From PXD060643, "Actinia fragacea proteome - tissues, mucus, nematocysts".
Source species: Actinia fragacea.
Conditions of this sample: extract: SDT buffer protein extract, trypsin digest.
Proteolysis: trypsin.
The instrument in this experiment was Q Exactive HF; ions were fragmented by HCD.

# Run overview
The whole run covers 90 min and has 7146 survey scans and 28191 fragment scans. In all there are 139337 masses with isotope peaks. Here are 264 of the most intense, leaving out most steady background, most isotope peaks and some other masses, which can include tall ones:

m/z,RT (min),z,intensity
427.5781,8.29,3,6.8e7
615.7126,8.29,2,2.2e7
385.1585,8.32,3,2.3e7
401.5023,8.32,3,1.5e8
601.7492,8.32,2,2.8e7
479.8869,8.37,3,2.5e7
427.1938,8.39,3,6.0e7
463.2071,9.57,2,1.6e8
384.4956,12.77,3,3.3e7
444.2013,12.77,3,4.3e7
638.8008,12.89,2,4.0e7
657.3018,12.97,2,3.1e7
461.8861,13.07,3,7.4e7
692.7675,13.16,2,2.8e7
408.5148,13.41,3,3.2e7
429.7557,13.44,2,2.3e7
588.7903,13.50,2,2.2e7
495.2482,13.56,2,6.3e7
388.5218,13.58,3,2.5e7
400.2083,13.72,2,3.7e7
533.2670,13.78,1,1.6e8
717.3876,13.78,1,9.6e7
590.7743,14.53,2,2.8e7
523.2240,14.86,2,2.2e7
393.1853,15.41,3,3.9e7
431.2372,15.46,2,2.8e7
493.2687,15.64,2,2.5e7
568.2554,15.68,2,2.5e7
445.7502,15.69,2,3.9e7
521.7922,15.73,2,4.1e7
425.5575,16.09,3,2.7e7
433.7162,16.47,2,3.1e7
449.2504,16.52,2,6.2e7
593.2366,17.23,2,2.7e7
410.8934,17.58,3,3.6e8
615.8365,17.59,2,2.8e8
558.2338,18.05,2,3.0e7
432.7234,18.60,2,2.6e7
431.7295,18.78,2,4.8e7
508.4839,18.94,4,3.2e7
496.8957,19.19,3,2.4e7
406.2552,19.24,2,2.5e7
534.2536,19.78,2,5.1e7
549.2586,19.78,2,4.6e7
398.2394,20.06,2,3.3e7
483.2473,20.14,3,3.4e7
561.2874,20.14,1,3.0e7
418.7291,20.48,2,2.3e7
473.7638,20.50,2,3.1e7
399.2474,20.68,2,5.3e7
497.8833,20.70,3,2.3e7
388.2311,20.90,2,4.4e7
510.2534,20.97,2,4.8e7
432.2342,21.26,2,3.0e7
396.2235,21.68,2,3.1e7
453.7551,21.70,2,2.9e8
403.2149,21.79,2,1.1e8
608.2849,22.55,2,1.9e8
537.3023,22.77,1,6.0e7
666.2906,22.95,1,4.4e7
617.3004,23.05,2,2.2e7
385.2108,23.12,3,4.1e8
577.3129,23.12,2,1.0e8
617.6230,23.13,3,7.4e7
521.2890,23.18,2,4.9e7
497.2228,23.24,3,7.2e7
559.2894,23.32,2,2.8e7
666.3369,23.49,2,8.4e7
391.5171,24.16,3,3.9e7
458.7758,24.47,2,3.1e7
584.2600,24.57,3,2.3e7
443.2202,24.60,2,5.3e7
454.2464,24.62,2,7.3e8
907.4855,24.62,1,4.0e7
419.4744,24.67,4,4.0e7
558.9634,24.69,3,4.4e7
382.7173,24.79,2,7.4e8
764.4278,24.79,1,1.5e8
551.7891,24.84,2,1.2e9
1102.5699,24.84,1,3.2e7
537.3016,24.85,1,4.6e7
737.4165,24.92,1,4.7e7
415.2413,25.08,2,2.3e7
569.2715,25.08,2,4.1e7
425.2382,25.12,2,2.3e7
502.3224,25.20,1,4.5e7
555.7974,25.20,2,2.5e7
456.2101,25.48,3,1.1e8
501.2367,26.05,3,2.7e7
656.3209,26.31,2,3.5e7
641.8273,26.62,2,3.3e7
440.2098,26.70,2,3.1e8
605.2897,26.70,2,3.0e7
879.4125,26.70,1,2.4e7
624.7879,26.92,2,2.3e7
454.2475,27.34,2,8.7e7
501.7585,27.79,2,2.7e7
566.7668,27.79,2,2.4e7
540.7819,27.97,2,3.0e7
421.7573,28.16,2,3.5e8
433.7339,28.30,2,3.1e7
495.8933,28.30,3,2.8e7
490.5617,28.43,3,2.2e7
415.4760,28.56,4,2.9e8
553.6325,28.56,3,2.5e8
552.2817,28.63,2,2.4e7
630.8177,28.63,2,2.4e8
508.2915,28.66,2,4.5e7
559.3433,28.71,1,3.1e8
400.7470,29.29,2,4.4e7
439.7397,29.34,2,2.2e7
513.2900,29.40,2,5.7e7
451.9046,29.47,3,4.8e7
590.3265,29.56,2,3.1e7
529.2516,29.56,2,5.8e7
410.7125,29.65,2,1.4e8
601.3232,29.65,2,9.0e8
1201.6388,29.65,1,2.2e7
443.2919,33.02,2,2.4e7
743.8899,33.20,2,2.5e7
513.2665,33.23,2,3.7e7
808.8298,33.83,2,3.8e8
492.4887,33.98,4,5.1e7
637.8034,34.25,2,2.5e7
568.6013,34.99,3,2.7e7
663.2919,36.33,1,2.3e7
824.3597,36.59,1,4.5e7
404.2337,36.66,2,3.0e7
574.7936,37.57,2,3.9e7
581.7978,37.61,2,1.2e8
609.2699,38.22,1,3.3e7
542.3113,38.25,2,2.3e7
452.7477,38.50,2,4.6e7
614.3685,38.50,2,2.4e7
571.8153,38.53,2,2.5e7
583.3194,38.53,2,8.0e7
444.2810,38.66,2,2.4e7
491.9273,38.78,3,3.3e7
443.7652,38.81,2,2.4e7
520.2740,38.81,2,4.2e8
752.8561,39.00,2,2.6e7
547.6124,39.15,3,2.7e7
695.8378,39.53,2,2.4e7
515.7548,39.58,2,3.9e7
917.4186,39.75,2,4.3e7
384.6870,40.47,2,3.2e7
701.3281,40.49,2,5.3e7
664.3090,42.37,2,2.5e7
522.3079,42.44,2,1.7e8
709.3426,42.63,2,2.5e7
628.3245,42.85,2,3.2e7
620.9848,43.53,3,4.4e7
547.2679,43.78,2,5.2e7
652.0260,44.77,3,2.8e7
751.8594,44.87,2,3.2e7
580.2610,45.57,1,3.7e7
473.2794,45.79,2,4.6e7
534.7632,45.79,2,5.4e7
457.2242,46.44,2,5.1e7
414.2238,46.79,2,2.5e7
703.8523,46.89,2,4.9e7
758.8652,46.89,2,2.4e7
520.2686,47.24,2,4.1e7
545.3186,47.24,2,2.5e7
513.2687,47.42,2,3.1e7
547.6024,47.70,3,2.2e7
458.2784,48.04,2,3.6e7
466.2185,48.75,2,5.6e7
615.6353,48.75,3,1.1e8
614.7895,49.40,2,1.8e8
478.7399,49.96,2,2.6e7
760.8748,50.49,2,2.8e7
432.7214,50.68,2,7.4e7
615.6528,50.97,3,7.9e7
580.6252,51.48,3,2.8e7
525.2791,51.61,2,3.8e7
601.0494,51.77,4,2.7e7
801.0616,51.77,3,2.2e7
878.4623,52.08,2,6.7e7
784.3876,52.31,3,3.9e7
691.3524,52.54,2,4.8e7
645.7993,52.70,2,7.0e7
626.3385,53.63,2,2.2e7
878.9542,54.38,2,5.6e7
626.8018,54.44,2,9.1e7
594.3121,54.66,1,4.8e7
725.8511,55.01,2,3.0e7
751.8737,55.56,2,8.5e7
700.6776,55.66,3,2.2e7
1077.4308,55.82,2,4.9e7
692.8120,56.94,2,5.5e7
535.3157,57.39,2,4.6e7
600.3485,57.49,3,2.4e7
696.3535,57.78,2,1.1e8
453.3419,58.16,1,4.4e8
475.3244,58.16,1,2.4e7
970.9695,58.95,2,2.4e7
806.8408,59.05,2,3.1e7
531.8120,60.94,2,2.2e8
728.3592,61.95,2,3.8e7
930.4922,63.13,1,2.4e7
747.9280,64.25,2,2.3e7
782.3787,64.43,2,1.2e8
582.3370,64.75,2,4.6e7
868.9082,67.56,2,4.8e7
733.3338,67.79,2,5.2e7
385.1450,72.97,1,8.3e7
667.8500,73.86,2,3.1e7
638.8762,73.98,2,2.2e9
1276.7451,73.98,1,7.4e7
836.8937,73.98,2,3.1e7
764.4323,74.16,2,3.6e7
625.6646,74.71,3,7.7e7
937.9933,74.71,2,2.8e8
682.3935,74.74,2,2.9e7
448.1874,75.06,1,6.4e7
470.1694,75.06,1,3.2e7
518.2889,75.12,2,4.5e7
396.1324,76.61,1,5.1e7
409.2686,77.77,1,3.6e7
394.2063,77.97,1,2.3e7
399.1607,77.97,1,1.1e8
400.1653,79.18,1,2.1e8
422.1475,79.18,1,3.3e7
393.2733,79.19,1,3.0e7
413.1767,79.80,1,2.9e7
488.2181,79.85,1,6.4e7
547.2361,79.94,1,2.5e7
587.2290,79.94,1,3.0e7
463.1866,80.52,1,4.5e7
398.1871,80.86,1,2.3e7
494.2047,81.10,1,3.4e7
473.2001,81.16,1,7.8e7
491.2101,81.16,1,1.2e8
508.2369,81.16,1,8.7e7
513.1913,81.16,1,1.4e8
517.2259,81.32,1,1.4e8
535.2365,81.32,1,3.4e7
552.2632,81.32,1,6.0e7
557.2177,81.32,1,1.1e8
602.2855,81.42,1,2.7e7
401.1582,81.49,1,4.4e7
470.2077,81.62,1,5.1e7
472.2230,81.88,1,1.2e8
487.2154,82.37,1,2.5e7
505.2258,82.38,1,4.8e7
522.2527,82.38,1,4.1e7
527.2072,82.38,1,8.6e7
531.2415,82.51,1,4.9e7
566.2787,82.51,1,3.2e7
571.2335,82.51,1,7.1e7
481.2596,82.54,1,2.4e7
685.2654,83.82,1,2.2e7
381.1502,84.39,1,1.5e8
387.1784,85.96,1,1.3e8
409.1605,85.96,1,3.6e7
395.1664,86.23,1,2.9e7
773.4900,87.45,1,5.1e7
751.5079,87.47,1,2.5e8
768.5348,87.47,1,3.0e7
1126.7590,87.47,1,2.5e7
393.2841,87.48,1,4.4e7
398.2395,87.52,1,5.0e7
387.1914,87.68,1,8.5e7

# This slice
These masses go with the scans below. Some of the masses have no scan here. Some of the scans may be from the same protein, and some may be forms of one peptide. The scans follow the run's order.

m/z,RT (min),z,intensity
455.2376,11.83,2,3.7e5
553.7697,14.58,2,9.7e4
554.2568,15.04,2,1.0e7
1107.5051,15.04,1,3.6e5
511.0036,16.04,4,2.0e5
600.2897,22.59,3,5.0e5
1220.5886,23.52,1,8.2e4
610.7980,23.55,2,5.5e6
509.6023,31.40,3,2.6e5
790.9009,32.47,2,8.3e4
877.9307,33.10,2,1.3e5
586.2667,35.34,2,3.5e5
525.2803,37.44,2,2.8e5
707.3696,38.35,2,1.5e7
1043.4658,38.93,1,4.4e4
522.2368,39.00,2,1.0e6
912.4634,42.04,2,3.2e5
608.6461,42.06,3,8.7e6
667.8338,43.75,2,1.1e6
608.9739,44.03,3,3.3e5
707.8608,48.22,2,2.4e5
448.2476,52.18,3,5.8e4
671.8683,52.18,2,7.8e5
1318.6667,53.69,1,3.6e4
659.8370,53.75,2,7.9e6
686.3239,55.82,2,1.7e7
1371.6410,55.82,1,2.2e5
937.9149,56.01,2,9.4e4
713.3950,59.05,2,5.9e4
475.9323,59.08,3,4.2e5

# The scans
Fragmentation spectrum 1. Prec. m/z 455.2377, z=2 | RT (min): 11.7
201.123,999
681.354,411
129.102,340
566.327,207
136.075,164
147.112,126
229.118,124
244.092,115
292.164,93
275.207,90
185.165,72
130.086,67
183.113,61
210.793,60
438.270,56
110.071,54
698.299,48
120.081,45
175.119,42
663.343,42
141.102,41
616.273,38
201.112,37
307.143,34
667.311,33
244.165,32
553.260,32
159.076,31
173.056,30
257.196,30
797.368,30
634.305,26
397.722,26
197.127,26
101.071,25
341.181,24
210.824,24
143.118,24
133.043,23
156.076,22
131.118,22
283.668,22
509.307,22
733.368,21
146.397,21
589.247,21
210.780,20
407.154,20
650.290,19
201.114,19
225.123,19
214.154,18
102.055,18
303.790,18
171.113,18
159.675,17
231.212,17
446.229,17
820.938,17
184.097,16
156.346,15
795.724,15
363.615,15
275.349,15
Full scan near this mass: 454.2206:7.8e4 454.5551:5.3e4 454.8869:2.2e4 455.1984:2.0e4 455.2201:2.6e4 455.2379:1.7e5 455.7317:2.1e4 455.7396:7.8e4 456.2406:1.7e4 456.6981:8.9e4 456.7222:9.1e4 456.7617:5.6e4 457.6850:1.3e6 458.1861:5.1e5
Fragment annotation:
y(1) +K 147.112
y(2) +K 275.207
y(3) +Y 438.270
y(4) +A 509.307
y(5) +G 566.327
y(5)^2+ 283.668
y(6) +D 681.354
y(6)^2+ 341.181
y(7)^2+ +L 397.722
b(2) +DL 229.118
y(1)-H2O 129.102
y(1)-NH3 130.086
y(2)-H2O 257.196
y(6)-H2O 663.343
a(2) 201.123
prec-H2O^2+ 446.229
internal DG 173.056
internal DGA 244.092
internal YK 292.164
internal DGAY 407.154
Imm-Y 136.075
Plausible peptides: {"DLDGAYKK": "99%"}

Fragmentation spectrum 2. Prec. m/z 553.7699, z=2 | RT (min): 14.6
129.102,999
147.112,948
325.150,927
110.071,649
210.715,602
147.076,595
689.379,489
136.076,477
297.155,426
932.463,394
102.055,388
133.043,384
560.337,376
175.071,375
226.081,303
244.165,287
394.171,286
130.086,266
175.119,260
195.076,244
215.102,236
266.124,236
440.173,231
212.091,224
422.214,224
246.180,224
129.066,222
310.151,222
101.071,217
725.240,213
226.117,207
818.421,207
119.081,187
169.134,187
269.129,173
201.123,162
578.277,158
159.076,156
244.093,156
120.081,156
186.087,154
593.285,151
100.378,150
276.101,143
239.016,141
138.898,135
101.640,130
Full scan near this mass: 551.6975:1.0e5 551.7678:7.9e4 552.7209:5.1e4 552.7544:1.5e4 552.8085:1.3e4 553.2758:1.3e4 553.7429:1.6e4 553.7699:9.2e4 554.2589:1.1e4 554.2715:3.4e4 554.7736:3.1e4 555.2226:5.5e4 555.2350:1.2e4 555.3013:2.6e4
Fragment annotation:
y(1) +K 147.112
y(2) +V 246.180
y(5) +SNL 560.337
y(6) +E 689.379
y(7) +E 818.421
y(8) +N 932.463
b(2) +SS 175.071
y(1)-H2O 129.102
y(1)-NH3 130.086
a(2) 147.076
Imm-E 102.055
Plausible peptides: {"SSNEESNLVK": "99%"}

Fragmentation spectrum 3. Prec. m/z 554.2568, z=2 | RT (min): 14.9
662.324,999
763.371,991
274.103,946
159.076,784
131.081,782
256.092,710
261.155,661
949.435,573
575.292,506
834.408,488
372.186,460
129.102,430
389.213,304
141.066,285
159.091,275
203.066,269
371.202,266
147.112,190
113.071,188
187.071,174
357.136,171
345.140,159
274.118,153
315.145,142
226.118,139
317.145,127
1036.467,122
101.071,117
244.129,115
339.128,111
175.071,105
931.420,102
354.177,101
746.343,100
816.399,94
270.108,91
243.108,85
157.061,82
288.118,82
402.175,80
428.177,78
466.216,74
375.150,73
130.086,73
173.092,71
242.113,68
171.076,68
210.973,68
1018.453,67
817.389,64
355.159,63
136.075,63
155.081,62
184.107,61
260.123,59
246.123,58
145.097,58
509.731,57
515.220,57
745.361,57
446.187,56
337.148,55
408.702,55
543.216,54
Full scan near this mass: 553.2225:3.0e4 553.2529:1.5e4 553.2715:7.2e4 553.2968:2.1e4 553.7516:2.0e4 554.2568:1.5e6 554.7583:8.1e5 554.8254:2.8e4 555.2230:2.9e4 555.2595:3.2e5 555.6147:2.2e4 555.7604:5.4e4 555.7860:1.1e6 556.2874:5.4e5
Fragment annotation:
y(1) +K 147.112
y(2) +N 261.155
y(3) +Q 389.213
y(4) +W 575.292
y(5) +S 662.324
y(6) +T 763.371
y(7) +A 834.408
y(8) +D 949.435
y(9) +S 1036.467
b(2) +AS 159.076
b(3) +D 274.103
b(4) +A 345.140
b(5) +T 446.187
y(1)-H2O 129.102
y(1)-NH3 130.086
y(2)-NH3 244.129
y(3)-H2O 371.202
y(3)-NH3 372.186
y(6)-H2O 745.361
y(6)-NH3 746.343
y(7)-H2O 816.399
y(7)-NH3 817.389
y(7)-H2O^2+ 408.702
y(8)-H2O 931.420
y(8)-H2O^2+ 466.216
y(9)-H2O 1018.453
y(9)-H2O^2+ 509.731
b(2)-H2O 141.066
b(3)-H2O 256.092
b(5)-H2O 428.177
a(2) 131.081
a(4) 317.145
internal AT-CO 145.097
internal AT-H2O 155.081
internal AT 173.092
internal SD-CO 175.071
internal DA 187.071
internal SD 203.066
internal ATS-H2O 242.113
internal QN 243.108
internal SW-CO 246.123
internal ATS 260.123
internal DAT-H2O 270.108
internal SW 274.118
internal DAT 288.118
internal WQ 315.145
internal SDAT 375.150
internal SWQ 402.175
Imm-Q 101.071
Imm-W 159.091
Plausible peptides: {"ASDATSWQNK": "99%"}

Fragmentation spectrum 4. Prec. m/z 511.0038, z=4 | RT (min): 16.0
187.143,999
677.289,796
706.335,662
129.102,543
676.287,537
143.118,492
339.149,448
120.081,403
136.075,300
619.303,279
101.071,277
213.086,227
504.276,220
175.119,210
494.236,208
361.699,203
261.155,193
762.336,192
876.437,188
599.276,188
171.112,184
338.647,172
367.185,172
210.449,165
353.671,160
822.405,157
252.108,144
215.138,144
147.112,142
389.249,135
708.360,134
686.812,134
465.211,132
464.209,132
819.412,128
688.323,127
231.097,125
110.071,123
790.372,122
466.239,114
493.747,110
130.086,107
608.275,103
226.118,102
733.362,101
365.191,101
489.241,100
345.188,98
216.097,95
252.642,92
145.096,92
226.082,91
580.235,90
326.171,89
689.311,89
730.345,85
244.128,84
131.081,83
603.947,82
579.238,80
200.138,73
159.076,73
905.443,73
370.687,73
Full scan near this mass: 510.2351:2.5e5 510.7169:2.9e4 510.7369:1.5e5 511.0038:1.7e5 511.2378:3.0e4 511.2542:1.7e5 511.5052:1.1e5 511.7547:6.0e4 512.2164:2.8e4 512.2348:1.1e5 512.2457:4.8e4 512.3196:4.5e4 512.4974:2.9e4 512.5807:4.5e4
Fragment annotation:
y(1) +K 147.112
y(2) +N 261.155
y(2)^2+ 131.081
y(3) +K 389.249
y(4) +D 504.276
y(4)^2+ 252.642
y(5) +N[+0.9840] 619.303
y(6) +S 706.335
y(6)^2+ 353.671
y(7) +L 819.412
y(8) +G 876.437
b(2) +TI 215.138
b(4) +NH 466.239
b(6) +LE 708.360
b(7) +N 822.405
y(1)-H2O 129.102
y(1)-NH3 130.086
y(2)-NH3 244.128
y(6)-H2O 688.323
y(6)-NH3 689.311
y(9)-H2O^2+ 493.747
y(9)-NH3^2+ 494.236
b(8)-H2O 905.443
a(2) 187.143
internal INH 365.191
Imm-Q 101.071
Imm-H 110.071
Plausible peptides: {"TINHLENTNQGLSN[+0.9840]DKNK": "99%"}

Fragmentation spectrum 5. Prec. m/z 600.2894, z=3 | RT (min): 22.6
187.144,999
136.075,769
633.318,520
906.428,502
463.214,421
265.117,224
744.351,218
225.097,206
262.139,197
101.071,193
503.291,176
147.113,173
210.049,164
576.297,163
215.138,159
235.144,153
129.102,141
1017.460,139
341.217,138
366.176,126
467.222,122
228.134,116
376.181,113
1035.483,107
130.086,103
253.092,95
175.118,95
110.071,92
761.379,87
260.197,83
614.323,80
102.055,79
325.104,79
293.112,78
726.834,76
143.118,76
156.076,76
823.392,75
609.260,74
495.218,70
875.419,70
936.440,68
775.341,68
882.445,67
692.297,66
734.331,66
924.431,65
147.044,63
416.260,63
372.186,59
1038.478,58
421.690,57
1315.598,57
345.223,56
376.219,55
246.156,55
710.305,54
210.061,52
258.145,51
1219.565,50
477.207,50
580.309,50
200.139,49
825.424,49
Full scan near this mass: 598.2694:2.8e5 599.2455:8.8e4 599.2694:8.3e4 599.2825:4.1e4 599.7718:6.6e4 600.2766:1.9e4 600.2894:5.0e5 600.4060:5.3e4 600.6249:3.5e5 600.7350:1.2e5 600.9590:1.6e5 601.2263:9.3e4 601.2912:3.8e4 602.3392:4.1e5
Compared with scan 4, this peptide measures about 242.14 Da lighter. The peaks in common include scan 4's b(2) and y(1). Moved by the same mass: scan 4's y(4) to 262.139 (y(2) here).
Fragment annotation:
y(1) +K 147.113
y(2) +D 262.139
y(3) +N 376.181
y(4) +S 463.214
y(5) +L 576.297
y(6) +G 633.318
y(7) +Q 761.379
y(8) +N 875.419
b(2) +TI 215.138
b(4) +N[+0.9840]H 467.222
b(5) +L 580.309
b(7) +EN 823.392
b(8) +T 924.431
b(9) +N 1038.478
y(1)-H2O 129.102
y(1)-NH3 130.086
y(7)-NH3 744.351
y(7)-H2O^2+ 372.186
y(12)-NH3 1315.598
y(13)-NH3^2+ 726.834
b(8)-H2O 906.428
a(2) 187.144
internal N[+0.9840]H-CO 225.097
internal N[+0.9840]H 253.092
internal GLS 258.145
internal IN[+0.9840]H 366.176
internal N[+0.9840]HLE 495.218
Imm-Q 101.071
Imm-E 102.055
Imm-H 110.071
Plausible peptides: {"TIN[+0.9840]HLENTNQGLSNDK": "95%"}

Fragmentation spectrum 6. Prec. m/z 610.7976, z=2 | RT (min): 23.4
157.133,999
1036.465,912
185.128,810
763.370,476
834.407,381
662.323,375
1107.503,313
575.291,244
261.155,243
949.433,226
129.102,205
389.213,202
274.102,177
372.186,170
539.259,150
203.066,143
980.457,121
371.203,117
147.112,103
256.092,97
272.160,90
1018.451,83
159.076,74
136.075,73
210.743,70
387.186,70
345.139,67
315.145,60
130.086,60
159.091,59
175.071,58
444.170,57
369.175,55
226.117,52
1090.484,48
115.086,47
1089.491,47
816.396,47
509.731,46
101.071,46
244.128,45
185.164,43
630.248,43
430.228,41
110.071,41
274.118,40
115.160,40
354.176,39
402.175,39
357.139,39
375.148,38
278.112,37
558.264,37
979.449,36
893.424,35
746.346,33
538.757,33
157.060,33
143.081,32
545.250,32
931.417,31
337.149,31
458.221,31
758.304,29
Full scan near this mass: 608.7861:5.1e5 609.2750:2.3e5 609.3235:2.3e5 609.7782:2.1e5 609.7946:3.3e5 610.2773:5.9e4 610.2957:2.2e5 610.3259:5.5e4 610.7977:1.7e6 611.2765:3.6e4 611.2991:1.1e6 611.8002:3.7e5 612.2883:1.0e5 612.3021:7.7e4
Against scan 3, the neutral mass is about 113.08 Da heavier. Recurring here: that scan's y(2), y(3), y(4), y(5), y(6), y(7), y(8) and y(9). Moved by the same mass: that scan's b(2) to 272.160 (b(3) here), b(3) to 387.186 (b(4) here), b(4) to 458.221 (b(5) here).
Fragment annotation:
y(1) +K 147.112
y(2) +N 261.155
y(3) +Q 389.213
y(4) +W 575.291
y(5) +S 662.323
y(6) +T 763.370
y(7) +A 834.407
y(8) +D 949.433
y(9) +S 1036.465
y(10) +A 1107.503
b(2) +LA 185.128
b(3) +S 272.160
b(4) +D 387.186
b(5) +A 458.221
y(1)-H2O 129.102
y(1)-NH3 130.086
y(2)-NH3 244.128
y(3)-H2O 371.203
y(3)-NH3 372.186
y(4)-NH3 558.264
y(6)-NH3 746.346
y(7)-H2O 816.396
y(8)-H2O 931.417
y(9)-H2O 1018.451
y(9)-H2O^2+ 509.731
y(10)-H2O 1089.491
y(10)-NH3 1090.484
y(10)-H2O^2+ 545.250
b(4)-H2O 369.175
a(2) 157.133
a(5) 430.228
internal AS 159.076
internal SD-CO 175.071
internal SD 203.066
internal ASD-H2O 256.092
internal ASD 274.102
internal SW 274.118
internal WQ 315.145
internal ASDA 345.139
internal SDAT 375.148
internal SWQ 402.175
Imm-Q 101.071
Imm-W 159.091
Plausible peptides: {"LASDATSWQNK": "99%"}

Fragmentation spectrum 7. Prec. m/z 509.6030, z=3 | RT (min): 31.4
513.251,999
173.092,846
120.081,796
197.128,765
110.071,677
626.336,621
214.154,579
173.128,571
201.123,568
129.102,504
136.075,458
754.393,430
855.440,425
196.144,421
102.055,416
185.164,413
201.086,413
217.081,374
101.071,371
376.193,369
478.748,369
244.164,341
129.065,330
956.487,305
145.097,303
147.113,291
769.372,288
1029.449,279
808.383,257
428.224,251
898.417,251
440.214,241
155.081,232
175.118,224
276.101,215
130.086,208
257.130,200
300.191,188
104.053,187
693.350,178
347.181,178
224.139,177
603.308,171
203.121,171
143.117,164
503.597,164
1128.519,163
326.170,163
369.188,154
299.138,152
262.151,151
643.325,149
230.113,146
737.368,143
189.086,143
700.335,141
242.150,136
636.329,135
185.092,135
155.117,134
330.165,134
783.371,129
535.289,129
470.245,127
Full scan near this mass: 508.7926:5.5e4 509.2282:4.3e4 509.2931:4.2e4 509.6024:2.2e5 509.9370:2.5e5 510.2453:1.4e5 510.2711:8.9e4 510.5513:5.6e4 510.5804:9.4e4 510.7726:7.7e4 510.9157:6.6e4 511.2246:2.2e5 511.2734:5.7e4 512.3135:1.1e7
Fragment annotation:
y(1) +R 175.118
y(2) +S 262.151
y(3) +N 376.193
y(4) +H 513.251
y(4)^2+ 257.130
y(5) +L 626.336
y(6) +Q 754.393
y(7) +T 855.440
y(7)^2+ 428.224
y(8) +T 956.487
y(8)^2+ 478.748
y(9)^2+ +L 535.289
y(11)^2+ +TD 643.325
b(2) +QI 242.150
y(6)-NH3 737.368
y(6)-NH3^2+ 369.188
b(2)-H2O 224.139
b(3)-NH3 326.170
b(4)-H2O 440.214
a(1) 101.071
a(2) 214.154
prec-H2O^3+ 503.597
internal ITD 330.165
Imm-H 110.071
Plausible peptides: {"QITDLTTQLHNSR": "99%"}

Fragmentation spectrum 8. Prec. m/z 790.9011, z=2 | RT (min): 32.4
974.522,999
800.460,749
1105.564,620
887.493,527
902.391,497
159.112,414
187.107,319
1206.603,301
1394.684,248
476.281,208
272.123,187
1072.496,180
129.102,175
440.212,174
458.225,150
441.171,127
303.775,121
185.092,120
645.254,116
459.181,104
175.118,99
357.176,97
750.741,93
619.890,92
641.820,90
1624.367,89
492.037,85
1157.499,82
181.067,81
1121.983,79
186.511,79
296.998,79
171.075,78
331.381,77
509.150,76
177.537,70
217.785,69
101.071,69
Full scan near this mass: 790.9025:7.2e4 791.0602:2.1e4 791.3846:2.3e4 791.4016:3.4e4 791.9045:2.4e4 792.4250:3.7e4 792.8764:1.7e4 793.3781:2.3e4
Fragment annotation:
y(1) +R 175.118
y(4) +TVT 476.281
y(7) +PQV 800.460
y(8) +S 887.493
y(9) +S 974.522
y(10) +M 1105.564
y(11) +T 1206.603
y(13) +ST 1394.684
b(2) +SV 187.107
b(4)-H2O 357.176
b(5)-H2O 458.225
a(2) 159.112
internal SP 185.092
internal SSP 272.123
Imm-Q 101.071
Plausible peptides: {"SVSTTMSSPQVTVTR": "99%"}

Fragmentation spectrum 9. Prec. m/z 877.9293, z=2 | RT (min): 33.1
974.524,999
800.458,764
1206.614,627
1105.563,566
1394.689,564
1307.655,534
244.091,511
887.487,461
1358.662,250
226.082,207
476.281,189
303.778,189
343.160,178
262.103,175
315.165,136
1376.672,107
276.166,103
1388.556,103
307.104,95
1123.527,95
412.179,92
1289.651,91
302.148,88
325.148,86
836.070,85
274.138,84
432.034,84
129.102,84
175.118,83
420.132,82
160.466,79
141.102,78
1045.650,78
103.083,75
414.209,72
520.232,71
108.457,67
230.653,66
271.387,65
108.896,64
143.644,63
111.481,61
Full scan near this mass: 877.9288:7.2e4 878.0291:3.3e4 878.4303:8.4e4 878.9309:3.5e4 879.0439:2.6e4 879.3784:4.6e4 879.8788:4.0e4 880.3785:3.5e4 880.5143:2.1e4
Compared with scan 8, the neutral mass is about 174.06 Da heavier. The peaks in common include that scan's y(1), y(4), y(7), y(8), y(9), y(10), y(11) and y(13).
Fragment annotation:
y(1) +R 175.118
y(2) +T 276.166
y(4) +TV 476.281
y(7) +PQV 800.458
y(8) +S 887.487
y(9) +S 974.524
y(10) +M 1105.563
y(11) +T 1206.614
y(12) +T 1307.655
y(13) +S 1394.689
b(3) +SSS 262.103
y(12)-H2O 1289.651
y(13)-H2O 1376.672
b(3)-H2O 244.091
b(4)-H2O 343.160
internal SSV 274.138
Plausible peptides: {"SSSVSTTMSSPQVTVTR": "99%"}

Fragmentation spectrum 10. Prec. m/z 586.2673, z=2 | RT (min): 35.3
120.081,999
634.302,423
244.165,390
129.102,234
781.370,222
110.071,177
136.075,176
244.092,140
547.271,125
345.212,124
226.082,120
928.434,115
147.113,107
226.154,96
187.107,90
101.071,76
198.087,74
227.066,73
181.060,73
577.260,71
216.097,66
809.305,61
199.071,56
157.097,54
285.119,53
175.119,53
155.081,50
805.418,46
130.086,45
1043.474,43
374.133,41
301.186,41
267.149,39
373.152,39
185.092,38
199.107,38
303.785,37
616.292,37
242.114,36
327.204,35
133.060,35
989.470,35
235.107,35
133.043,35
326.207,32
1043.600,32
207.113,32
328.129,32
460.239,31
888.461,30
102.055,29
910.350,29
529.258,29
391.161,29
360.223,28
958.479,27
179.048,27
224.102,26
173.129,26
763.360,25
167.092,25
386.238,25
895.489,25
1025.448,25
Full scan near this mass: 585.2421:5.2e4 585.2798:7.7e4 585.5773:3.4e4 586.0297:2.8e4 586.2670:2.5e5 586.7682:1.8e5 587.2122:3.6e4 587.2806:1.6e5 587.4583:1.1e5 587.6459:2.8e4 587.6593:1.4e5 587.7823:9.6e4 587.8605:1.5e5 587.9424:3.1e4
Fragment annotation:
y(1) +K 147.113
y(2) +P 244.165
y(3) +T 345.212
y(4) +D 460.239
y(5) +S 547.271
y(6) +S 634.302
y(7) +F 781.370
y(8) +F 928.434
y(9) +D 1043.474
b(2) +QD 244.092
b(3) +F 391.161
y(1)-H2O 129.102
y(1)-NH3 130.086
y(2)-H2O 226.154
y(3)-H2O 327.204
y(5)-H2O 529.258
y(6)-H2O 616.292
y(7)-H2O 763.360
y(9)-H2O 1025.448
b(2)-H2O 226.082
b(2)-NH3 227.066
b(3)-H2O 373.152
b(3)-NH3 374.133
b(7)-H2O 809.305
b(8)-H2O 910.350
a(1) 101.071
a(2) 216.097
prec-H2O^2+ 577.260
internal TP 199.107
internal FS-CO 207.113
internal FS 235.107
Imm-F 120.081
Plausible peptides: {"QDFFSSDTPK": "99%"}

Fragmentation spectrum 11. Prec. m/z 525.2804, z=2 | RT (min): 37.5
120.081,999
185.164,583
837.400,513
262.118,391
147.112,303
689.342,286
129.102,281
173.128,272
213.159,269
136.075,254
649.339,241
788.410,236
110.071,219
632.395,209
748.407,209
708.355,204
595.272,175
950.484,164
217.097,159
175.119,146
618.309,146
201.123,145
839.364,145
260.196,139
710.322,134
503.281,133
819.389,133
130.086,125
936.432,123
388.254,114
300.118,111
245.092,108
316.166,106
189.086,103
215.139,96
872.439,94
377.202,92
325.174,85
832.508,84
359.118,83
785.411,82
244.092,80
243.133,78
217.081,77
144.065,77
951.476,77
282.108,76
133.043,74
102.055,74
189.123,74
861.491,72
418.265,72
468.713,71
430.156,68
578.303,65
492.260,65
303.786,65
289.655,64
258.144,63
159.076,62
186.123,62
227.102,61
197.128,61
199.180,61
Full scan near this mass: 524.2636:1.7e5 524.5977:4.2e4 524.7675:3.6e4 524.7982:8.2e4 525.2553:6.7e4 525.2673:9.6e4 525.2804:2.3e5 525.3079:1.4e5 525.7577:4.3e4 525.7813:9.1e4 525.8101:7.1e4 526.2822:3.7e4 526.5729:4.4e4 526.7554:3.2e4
Fragment annotation:
y(1) +K 147.112
y(3) +TE 377.202
y(5) +SM 595.272
y(6) +L 708.355
y(7) +E 837.400
y(8) +L 950.484
b(2) +VL 213.159
y(1)-H2O 129.102
y(1)-NH3 130.086
y(2)-H2O 258.144
y(7)-H2O 819.389
a(2) 185.164
Imm-E 102.055
Plausible peptides: {"VLELSMTEK": "99%"}

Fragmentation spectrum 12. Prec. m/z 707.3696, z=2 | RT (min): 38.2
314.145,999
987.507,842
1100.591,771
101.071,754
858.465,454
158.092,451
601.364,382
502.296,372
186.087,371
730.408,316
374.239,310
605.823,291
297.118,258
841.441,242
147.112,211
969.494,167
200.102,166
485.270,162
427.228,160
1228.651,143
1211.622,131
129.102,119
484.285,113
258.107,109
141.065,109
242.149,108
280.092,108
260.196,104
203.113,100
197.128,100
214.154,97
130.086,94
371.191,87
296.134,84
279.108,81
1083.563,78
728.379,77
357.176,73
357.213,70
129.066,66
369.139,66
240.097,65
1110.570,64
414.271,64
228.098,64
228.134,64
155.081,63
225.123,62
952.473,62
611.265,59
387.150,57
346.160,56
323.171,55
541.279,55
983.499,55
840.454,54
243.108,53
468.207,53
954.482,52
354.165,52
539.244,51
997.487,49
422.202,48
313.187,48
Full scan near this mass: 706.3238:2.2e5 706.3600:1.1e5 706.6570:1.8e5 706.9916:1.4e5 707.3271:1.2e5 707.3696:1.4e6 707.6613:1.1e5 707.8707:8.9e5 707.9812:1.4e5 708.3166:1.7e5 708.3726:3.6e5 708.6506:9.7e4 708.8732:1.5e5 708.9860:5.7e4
Fragment annotation:
y(1) +K 147.112
y(2) +L 260.196
y(3) +N 374.239
y(4) +Q 502.296
y(5) +V 601.364
y(6) +E 730.408
y(7) +Q 858.465
y(8) +E 987.507
y(9) +L 1100.591
y(10) +Q 1228.651
b(2) +NA 186.087
b(3) +Q 314.145
b(4) +L 427.228
y(1)-H2O 129.102
y(1)-NH3 130.086
y(3)-NH3 357.213
y(4)-H2O 484.285
y(4)-NH3 485.270
y(7)-H2O 840.454
y(7)-NH3 841.441
y(8)-H2O 969.494
y(9)-NH3 1083.563
y(10)-NH3 1211.622
y(10)-H2O^2+ 605.823
b(3)-H2O 296.134
b(3)-NH3 297.118
b(5)-NH3 539.244
a(2) 158.092
internal AQ 200.102
internal QL-CO 214.154
internal VQ 228.134
internal EQ-H2O 240.097
internal QL 242.149
internal QN 243.108
internal EQ 258.107
internal AQL 313.187
internal QEV 357.176
internal EQE-H2O 369.139
internal QLE 371.191
internal EQE 387.150
Imm-Q 101.071
Plausible peptides: {"NAQLEQEVQNLK": "99%"}

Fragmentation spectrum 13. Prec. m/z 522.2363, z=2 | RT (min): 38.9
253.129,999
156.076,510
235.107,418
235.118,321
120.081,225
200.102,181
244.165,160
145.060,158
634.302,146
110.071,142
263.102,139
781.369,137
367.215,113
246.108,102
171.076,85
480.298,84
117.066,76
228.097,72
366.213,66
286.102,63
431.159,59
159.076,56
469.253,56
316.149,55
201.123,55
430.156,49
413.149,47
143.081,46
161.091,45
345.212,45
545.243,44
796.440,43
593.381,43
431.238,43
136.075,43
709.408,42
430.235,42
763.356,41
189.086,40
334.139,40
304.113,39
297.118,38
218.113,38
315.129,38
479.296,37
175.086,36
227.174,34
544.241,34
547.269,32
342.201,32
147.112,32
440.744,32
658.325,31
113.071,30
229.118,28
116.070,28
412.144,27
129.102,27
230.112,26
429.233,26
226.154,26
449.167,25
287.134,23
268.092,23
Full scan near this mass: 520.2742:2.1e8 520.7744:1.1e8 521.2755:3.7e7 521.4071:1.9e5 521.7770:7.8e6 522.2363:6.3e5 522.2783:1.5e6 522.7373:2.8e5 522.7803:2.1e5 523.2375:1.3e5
Compared with scan 10, the neutral mass is about 128.06 Da lighter. The peaks in common include that scan's y(1), y(2), y(3), y(5), y(6) and y(7). Moved by the same mass: that scan's b(3) to 263.102 (b(2) here).
Fragment annotation:
y(1) +K 147.112
y(2) +P 244.165
y(3) +T 345.212
y(5) +SD 547.269
y(6) +S 634.302
y(7) +F 781.369
b(2) +DF 263.102
y(1)-H2O 129.102
y(2)-H2O 226.154
y(7)-H2O 763.356
a(2) 235.107
internal SDT-H2O 286.102
internal SDT 304.113
Imm-F 120.081
Plausible peptides: {"DFFSSDTPK": "99%"}

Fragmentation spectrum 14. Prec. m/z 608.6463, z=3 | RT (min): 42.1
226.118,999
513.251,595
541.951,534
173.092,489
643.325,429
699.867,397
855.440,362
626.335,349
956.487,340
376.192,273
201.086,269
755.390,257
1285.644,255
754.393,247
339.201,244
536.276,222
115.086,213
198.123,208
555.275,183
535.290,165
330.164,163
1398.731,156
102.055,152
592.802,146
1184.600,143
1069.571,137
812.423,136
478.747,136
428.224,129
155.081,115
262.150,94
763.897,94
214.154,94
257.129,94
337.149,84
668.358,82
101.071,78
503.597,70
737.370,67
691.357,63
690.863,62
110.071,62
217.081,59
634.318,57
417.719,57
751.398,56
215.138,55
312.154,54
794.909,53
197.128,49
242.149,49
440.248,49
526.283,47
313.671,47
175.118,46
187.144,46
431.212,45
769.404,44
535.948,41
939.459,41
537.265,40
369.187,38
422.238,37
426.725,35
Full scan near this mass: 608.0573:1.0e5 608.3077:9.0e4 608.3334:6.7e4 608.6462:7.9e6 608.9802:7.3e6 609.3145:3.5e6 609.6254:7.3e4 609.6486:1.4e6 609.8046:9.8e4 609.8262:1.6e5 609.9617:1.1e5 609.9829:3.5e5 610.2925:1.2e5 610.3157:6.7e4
Relative to scan 7, the neutral mass is about 297.13 Da heavier. The peaks in common include scan 7's y(5), y(6), y(7), y(7)^2+, y(8), y(8)^2+, y(9)^2+ and y(11)^2+.
Fragment annotation:
y(1) +R 175.118
y(2) +S 262.150
y(3) +N 376.192
y(4) +H 513.251
y(4)^2+ 257.129
y(5) +L 626.335
y(5)^2+ 313.671
y(6) +Q 754.393
y(7) +T 855.440
y(7)^2+ 428.224
y(8) +T 956.487
y(8)^2+ 478.747
y(9) +L 1069.571
y(9)^2+ 535.290
y(10) +D 1184.600
y(10)^2+ 592.802
y(11) +T 1285.644
y(11)^2+ 643.325
y(12) +I 1398.731
y(12)^2+ 699.867
y(13)^2+ +Q 763.897
y(14)^2+ +P 812.423
y(14)^3+ 541.951
b(2) +AE 201.086
y(6)-NH3 737.370
y(6)-NH3^2+ 369.187
y(8)-NH3 939.459
y(9)-H2O^2+ 526.283
y(11)-H2O^2+ 634.318
y(12)-H2O^2+ 690.863
y(12)-NH3^2+ 691.357
y(13)-NH3^2+ 755.390
a(2) 173.092
internal IT-CO 187.144
internal IT-H2O 197.128
internal PQ-CO 198.123
internal QI-CO 214.154
internal IT 215.138
internal TD 217.081
internal PQ 226.118
internal QI 242.149
internal ITD-H2O 312.154
internal ITD 330.164
internal PQI 339.201
internal TDLT 431.212
internal PQIT 440.248
internal PQITD 555.275
internal PQITDL 668.358
Imm-Q 101.071
Imm-E 102.055
Imm-H 110.071
Plausible peptides: {"AEPQITDLTTQLHNSR": "99%"}

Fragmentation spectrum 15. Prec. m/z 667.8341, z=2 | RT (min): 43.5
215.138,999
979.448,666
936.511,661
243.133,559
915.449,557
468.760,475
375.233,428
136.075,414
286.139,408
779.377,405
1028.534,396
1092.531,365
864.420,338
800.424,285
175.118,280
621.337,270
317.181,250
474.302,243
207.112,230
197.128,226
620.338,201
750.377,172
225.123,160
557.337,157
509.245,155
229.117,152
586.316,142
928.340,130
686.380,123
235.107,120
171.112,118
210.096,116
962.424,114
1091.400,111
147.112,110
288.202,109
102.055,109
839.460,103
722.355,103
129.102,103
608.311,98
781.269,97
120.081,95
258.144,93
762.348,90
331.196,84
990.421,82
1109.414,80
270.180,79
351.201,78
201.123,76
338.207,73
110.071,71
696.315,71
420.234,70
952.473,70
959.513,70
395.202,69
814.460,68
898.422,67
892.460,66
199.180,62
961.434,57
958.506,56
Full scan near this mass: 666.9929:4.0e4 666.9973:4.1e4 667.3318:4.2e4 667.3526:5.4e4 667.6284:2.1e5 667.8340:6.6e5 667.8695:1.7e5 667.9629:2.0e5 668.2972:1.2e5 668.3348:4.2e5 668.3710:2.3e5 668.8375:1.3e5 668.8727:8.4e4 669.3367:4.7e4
Fragment annotation:
y(1) +R 175.118
y(2) +L 288.202
y(3) +S 375.233
y(4) +V 474.302
y(5) +M[+15.9949] 621.337
y(6) +E 750.377
y(7) +N 864.420
y(8) +D 979.448
y(9) +L 1092.531
b(2) +EL 243.133
y(5)-CH4SO 557.337
y(6)-CH4SO 686.380
y(7)-CH4SO 800.424
y(8)-CH4SO 915.449
y(8)-H2O 961.434
y(8)-NH3 962.424
y(9)-CH4SO 1028.534
b(2)-H2O 225.123
b(3)-H2O 338.207
b(6)-H2O 696.315
a(1) 102.055
a(2) 215.138
Plausible peptides: {"ELLDNEM[+15.9949]VSLR": "99%"}
Likely co-fragmented peptide: EDGSGTHDFYIGNVNYGR, charge 3, m/z 667.63; its peaks: y(3) 395.202, y(4) 509.245, y(5) 608.311, y(6) 722.355, y(7) 779.377, y(8) 892.460, b(10) 1109.414

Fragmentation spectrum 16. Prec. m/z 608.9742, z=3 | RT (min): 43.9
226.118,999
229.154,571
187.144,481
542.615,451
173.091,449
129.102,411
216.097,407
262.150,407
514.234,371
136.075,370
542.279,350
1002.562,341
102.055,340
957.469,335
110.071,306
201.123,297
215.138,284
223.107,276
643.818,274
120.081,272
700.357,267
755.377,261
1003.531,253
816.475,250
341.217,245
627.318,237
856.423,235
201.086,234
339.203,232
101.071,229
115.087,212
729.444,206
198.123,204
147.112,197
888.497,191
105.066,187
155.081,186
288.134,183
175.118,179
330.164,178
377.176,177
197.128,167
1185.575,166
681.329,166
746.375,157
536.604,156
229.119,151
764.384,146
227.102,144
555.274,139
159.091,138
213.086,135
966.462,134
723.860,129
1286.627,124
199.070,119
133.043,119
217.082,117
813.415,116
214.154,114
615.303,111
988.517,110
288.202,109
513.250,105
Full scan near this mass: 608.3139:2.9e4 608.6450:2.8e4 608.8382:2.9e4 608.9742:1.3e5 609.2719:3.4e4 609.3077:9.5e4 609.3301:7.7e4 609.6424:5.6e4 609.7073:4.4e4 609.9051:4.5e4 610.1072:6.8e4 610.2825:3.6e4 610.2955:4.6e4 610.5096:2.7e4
Relative to scan 14, the neutral mass is about 0.98 Da heavier. Recurring here: scan 14's b(2), y(1) and y(2). Moved by the same mass: scan 14's y(3) to 377.176, y(4) to 514.234, y(5) to 627.318, y(6) to 755.377, y(7) to 856.423.
Fragment annotation:
y(1) +R 175.118
y(2) +S 262.150
y(3) +N[+0.9840] 377.176
y(4) +H 514.234
y(5) +L 627.318
y(6) +Q 755.377
y(7) +T 856.423
y(8) +T 957.469
y(10) +DL 1185.575
y(11) +T 1286.627
y(11)^2+ 643.818
y(12)^2+ +I 700.357
y(13)^2+ +Q 764.384
y(14)^3+ +P 542.279
b(2) +AE 201.086
a(2) 173.091
internal ITD 330.164
internal PQI 339.203
internal PQITD 555.274
Imm-Q 101.071
Imm-E 102.055
Imm-H 110.071
y(14)^3+ 13C 542.615
Plausible peptides: {"AEPQITDLTTQLHN[+0.9840]SR": "99%"}

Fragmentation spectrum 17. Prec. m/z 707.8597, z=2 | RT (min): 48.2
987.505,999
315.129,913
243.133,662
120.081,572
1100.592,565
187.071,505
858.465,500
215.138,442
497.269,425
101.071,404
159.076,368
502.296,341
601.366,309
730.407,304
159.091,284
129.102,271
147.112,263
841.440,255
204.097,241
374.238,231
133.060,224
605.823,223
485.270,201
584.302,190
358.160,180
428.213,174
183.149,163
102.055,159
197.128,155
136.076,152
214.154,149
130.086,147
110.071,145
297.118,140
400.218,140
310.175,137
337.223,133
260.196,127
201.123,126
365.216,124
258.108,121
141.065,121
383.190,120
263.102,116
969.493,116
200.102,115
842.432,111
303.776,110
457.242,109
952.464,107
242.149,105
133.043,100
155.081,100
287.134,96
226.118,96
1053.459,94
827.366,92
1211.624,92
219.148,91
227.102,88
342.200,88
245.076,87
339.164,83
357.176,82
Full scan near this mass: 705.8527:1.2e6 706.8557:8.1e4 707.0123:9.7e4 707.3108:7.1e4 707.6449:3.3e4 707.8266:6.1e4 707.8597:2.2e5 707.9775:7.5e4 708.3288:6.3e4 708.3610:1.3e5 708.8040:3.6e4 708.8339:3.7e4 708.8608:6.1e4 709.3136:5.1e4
Relative to scan 12, this peptide measures about 0.98 Da heavier. The peaks in common include scan 12's y(2), y(3), y(4), y(5), y(6), y(7), y(8) and y(9). Moved by the same mass: scan 12's b(2) to 187.071, b(3) to 315.129, b(4) to 428.213.
Fragment annotation:
y(1) +K 147.112
y(2) +L 260.196
y(3) +N 374.238
y(4) +Q 502.296
y(5) +V 601.366
y(6) +E 730.407
y(7) +Q 858.465
y(8) +E 987.505
y(9) +L 1100.592
b(2) +N[+0.9840]A 187.071
b(3) +Q 315.129
b(4) +L 428.213
y(1)-H2O 129.102
y(1)-NH3 130.086
y(4)-NH3 485.270
y(7)-NH3 841.440
y(8)-H2O 969.493
y(10)-NH3 1211.624
y(10)-H2O^2+ 605.823
b(3)-H2O 297.118
a(2) 159.076
a(3) 287.134
a(4) 400.218
internal AQ 200.102
internal QL-CO 214.154
internal LE-CO 215.138
internal QL 242.149
internal LE 243.133
internal EQ 258.108
internal QEV-H2O 339.164
internal QEV 357.176
Imm-Q 101.071
Imm-E 102.055
Plausible peptides: {"N[+0.9840]AQLEQEVQNLK": "98%"}

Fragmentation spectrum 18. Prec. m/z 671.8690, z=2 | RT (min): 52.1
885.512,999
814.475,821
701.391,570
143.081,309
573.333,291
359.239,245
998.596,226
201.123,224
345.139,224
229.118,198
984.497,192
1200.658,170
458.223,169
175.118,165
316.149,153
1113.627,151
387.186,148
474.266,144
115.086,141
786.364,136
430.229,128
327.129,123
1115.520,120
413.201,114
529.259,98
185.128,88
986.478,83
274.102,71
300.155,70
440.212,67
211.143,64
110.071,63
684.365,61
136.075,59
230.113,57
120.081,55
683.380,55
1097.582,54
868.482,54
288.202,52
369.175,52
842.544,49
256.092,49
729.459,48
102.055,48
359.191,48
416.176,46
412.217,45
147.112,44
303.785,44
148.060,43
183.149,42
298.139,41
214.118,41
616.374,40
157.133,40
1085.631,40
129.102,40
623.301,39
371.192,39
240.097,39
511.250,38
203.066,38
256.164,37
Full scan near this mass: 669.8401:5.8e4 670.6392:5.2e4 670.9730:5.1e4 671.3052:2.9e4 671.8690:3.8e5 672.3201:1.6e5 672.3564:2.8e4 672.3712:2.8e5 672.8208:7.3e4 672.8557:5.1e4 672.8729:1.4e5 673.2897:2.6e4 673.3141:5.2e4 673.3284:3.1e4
Fragment annotation:
y(1) +R 175.118
y(2) +L 288.202
y(3) +A 359.239
y(4) +D 474.266
y(5) +V 573.333
y(6) +Q 701.391
y(7) +L 814.475
y(8) +A 885.512
y(9) +L 998.596
y(10) +D 1113.627
y(11) +S 1200.658
b(2) +AA 143.081
b(3) +S 230.113
b(4) +D 345.139
b(5) +L 458.223
b(6) +A 529.259
b(10) 984.497
y(6)-H2O 683.380
y(6)-NH3 684.365
y(8)-NH3 868.482
b(4)-H2O 327.129
b(5)-H2O 440.212
b(6)-H2O 511.250
a(2) 115.086
a(5) 430.229
internal LA-CO 157.133
internal LA 185.128
internal DL-CO 201.123
internal SD 203.066
internal DL 229.118
internal ASD-H2O 256.092
internal ASD 274.102
internal SDL-H2O 298.139
internal DLA 300.155
internal SDL 316.149
internal ASDL 387.186
Plausible peptides: {"AASDLALQVDALR": "99%"}

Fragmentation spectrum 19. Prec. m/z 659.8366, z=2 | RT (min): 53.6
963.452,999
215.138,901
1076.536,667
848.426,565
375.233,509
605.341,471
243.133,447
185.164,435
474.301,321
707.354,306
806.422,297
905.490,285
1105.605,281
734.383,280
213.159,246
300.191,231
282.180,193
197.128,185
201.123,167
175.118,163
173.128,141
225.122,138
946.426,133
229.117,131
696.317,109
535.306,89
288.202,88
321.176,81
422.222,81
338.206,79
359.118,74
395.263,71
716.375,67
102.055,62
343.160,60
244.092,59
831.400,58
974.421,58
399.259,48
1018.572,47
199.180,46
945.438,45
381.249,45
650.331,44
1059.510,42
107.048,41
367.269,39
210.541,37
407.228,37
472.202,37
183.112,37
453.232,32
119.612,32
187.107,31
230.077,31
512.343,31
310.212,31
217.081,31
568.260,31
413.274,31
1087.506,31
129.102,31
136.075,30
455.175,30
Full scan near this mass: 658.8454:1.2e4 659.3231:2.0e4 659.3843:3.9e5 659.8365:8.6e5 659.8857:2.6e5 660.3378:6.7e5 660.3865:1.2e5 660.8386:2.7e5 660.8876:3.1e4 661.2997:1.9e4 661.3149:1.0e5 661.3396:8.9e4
Relative to scan 15, the neutral mass is about 16.00 Da lighter. Shared peaks include that scan's b(2), y(1), y(2), y(3) and y(4). Moved by the same mass: scan 15's y(5) to 605.341, y(6) to 734.383, y(7) to 848.426, y(8) to 963.452, y(9) to 1076.536.
Fragment annotation:
y(1) +R 175.118
y(2) +L 288.202
y(3) +S 375.233
y(4) +V 474.301
y(5) +M 605.341
y(6) +E 734.383
y(7) +N 848.426
y(8) +D 963.452
y(9) +L 1076.536
b(2) +EL 243.133
y(6)-H2O 716.375
y(7)-NH3 831.400
y(8)-H2O 945.438
y(8)-NH3 946.426
y(9)-NH3 1059.510
b(2)-H2O 225.122
b(3)-H2O 338.206
b(4)-H2O 453.232
b(5)-NH3 568.260
b(6)-H2O 696.317
a(1) 102.055
a(2) 215.138
internal SL-CO 173.128
internal SL-H2O 183.112
internal VS 187.107
internal SL 201.123
internal LD 229.117
internal DN 230.077
internal NE 244.092
internal VSL-H2O 282.180
internal VSL 300.191
internal LDN 343.160
internal DNE 359.118
internal LDNE 472.202
Plausible peptides: {"ELLDNEMVSLR": "99%"}

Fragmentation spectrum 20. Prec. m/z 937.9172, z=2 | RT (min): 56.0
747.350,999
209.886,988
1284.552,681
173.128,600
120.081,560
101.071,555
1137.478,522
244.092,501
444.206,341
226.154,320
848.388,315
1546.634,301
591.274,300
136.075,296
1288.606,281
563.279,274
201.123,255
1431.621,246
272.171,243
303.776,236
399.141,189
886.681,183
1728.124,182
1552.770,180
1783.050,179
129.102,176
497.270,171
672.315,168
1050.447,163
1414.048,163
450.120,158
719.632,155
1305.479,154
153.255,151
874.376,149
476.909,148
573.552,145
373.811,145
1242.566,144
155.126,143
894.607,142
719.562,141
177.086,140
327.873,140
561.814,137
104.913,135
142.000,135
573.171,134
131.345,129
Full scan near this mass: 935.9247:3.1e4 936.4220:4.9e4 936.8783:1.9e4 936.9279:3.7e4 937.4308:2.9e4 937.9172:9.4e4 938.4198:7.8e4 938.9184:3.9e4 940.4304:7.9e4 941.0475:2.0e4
Fragment annotation:
y(2) +TG 177.086
y(7) 747.350
y(8) +T 848.388
y(10) +SD 1050.447
y(11) +S 1137.478
y(12) +F 1284.552
y(13) +F 1431.621
y(14) +D 1546.634
b(2) +SL 201.123
b(4) +QD 444.206
b(5) +F 591.274
a(2) 173.128
a(5) 563.279
internal PK 226.154
internal QD 244.092
internal PKEEST 672.315
Imm-Q 101.071
Imm-F 120.081
Plausible peptides: {"SLQDFFSSDTPKEESTG": "99%"}

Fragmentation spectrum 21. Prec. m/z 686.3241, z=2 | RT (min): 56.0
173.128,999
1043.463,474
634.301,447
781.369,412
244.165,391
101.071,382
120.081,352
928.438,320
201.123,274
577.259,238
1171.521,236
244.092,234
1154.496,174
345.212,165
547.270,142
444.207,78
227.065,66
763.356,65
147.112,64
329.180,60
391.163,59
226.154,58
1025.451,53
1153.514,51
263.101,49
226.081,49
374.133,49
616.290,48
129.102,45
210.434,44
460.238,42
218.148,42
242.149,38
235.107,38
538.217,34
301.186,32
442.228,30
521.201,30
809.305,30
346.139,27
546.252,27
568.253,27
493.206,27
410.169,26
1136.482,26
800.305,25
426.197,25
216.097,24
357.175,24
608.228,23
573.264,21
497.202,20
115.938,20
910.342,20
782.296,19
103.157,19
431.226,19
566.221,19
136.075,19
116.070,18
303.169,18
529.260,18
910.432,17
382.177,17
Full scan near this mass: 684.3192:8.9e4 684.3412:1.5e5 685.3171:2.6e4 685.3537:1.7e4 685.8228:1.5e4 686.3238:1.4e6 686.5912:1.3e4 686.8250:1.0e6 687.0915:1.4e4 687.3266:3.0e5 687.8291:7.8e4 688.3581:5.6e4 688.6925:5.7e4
Compared with scan 10, this peptide measures about 200.11 Da heavier. The peaks in common include that scan's y(2), y(3), y(4), y(5), y(6), y(7), y(8) and y(9). Shifted by that mass: scan 10's b(2) to 444.207 (b(4) here).
Fragment annotation:
y(1) +K 147.112
y(2) +P 244.165
y(3) +T 345.212
y(4) +D 460.238
y(5) +S 547.270
y(6) +S 634.301
y(7) +F 781.369
y(8) +F 928.438
y(9) +D 1043.463
y(10) +Q 1171.521
b(2) +SL 201.123
b(3) +Q 329.180
b(4) +D 444.207
y(1)-H2O 129.102
y(2)-H2O 226.154
y(4)-H2O 442.228
y(5)-H2O 529.260
y(6)-H2O 616.290
y(7)-H2O 763.356
y(8)-H2O 910.432
y(9)-H2O 1025.451
y(10)-H2O 1153.514
y(10)-NH3 1154.496
y(10)-H2O^2+ 577.259
b(4)-H2O 426.197
b(5)-H2O 573.264
a(2) 173.128
a(3) 301.186
internal QD-CO 216.097
internal FS 235.107
internal LQ 242.149
internal QD 244.092
internal DF 263.101
internal LQD 357.175
internal FFS 382.177
internal QDF 391.163
internal DFF 410.169
internal DFFS 497.202
Imm-Q 101.071
Imm-F 120.081
Plausible peptides: {"SLQDFFSSDTPK": "99%"}

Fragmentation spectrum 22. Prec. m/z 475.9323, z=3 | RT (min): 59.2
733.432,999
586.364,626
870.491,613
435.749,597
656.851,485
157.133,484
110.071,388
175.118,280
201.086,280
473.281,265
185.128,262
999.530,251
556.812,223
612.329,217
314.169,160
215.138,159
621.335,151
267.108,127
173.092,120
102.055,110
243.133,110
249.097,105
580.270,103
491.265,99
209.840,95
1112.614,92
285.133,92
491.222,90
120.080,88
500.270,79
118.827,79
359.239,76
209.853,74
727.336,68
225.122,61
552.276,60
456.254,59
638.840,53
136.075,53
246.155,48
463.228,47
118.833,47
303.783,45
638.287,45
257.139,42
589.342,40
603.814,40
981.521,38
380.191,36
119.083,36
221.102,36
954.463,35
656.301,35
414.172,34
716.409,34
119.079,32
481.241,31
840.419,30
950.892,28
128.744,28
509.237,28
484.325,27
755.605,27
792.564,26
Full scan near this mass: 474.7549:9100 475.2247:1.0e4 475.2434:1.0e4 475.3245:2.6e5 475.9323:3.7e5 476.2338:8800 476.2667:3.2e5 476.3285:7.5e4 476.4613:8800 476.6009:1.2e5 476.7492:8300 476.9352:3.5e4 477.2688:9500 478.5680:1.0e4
Fragment annotation:
y(1) +R 175.118
y(2) +A 246.155
y(3) +L 359.239
y(4) +N 473.281
y(5) +L 586.364
y(6) +F 733.432
y(7) +H 870.491
y(7)^2+ 435.749
y(8) +E 999.530
y(8)^2+ 500.270
y(9) +L 1112.614
y(9)^2+ 556.812
y(10)^2+ +E 621.335
y(11)^2+ +A 656.851
b(2) +IA 185.128
b(3) +E 314.169
b(7) 840.419
y(4)-NH3 456.254
y(6)-NH3 716.409
y(8)-H2O 981.521
y(8)-H2O^2+ 491.265
y(10)-H2O^2+ 612.329
a(2) 157.133
internal AE-CO 173.092
internal AE 201.086
internal EL-CO 215.138
internal EL-H2O 225.122
internal EL 243.133
internal EH-H2O 249.097
internal HF-CO 257.139
internal EH 267.108
internal HF 285.133
internal LEH 380.191
internal EHF 414.172
Imm-E 102.055
Imm-H 110.071
Imm-F 120.080
Plausible peptides: {"IAELEHFLNLAR": "99%"}

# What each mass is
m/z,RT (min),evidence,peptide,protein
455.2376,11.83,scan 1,DLDGAYKK,Major antigen-like (A0A6P8ILG1)
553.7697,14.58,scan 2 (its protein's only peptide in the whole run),SSNEESNLVK,Ubiquitin carboxyl-terminal hydrolase (A0A6P8IAP9) (rests on one peptide)
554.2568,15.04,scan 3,ASDATSWQNK,Major antigen-like (A0A6P8ILG1)
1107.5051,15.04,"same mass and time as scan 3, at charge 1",ASDATSWQNK,Major antigen-like (A0A6P8ILG1)
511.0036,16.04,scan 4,TINHLENTNQGLSN[+0.9840]DKNK,Major antigen-like (A0A6P8ILG1)
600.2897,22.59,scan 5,TIN[+0.9840]HLENTNQGLSNDK,Major antigen-like (A0A6P8ILG1)
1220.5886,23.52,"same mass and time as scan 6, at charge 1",LASDATSWQNK,Major antigen-like (A0A6P8ILG1)
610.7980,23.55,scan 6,LASDATSWQNK,Major antigen-like (A0A6P8ILG1)
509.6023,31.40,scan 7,QITDLTTQLHNSR,Major antigen-like (A0A6P8ILG1)
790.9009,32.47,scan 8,SVSTTMSSPQVTVTR,Major antigen-like (A0A6P8ILG1)
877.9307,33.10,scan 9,SSSVSTTMSSPQVTVTR,Major antigen-like (A0A6P8ILG1)
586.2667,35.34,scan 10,QDFFSSDTPK,Major antigen-like (A0A6P8ILG1)
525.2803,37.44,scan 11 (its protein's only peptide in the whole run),VLELSMTEK,Ankyrin repeat domain-containing protein 13D-like (A0A6P8IB23) (rests on one peptide)
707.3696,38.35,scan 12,NAQLEQEVQNLK,Major antigen-like (A0A6P8ILG1)
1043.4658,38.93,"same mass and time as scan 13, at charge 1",DFFSSDTPK,Major antigen-like (A0A6P8ILG1)
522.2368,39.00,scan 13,DFFSSDTPK,Major antigen-like (A0A6P8ILG1)
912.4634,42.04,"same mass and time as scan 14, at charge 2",AEPQITDLTTQLHNSR,Major antigen-like (A0A6P8ILG1)
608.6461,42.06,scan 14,AEPQITDLTTQLHNSR,Major antigen-like (A0A6P8ILG1)
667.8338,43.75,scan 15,ELLDNEM[+15.9949]VSLR,Major antigen-like (A0A6P8ILG1)
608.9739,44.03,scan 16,AEPQITDLTTQLHN[+0.9840]SR,Major antigen-like (A0A6P8ILG1)
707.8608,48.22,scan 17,N[+0.9840]AQLEQEVQNLK,Major antigen-like (A0A6P8ILG1)
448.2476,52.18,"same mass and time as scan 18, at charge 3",AASDLALQVDALR,Major antigen-like (A0A6P8ILG1)
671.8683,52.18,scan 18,AASDLALQVDALR,Major antigen-like (A0A6P8ILG1)
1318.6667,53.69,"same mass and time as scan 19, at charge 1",ELLDNEMVSLR,Major antigen-like (A0A6P8ILG1)
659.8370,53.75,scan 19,ELLDNEMVSLR,Major antigen-like (A0A6P8ILG1)
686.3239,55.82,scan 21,SLQDFFSSDTPK,Major antigen-like (A0A6P8ILG1)
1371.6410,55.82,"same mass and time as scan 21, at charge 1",SLQDFFSSDTPK,Major antigen-like (A0A6P8ILG1)
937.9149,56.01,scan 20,SLQDFFSSDTPKEESTG,Major antigen-like (A0A6P8ILG1)
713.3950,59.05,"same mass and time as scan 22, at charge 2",IAELEHFLNLAR,Major antigen-like (A0A6P8ILG1)
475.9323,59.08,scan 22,IAELEHFLNLAR,Major antigen-like (A0A6P8ILG1)

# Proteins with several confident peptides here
- Scans 1, 3, 4, 5, 6, 7, 8, 9, 10, 12, 13, 14, 15, 16, 17, 18, 19, 20, 21 and 22: 17 peptides of Major antigen-like (LOC116302485, A0A6P8ILG1, Actinia tenebrosa). These scans cover residues 1846-1858, 1917-1928, 2054-2061, 2067-2077, 2136-2147, 2342-2357, 2422-2432, 2460-2477, 2734-2750 and 2791-2807 of its 2835 residues.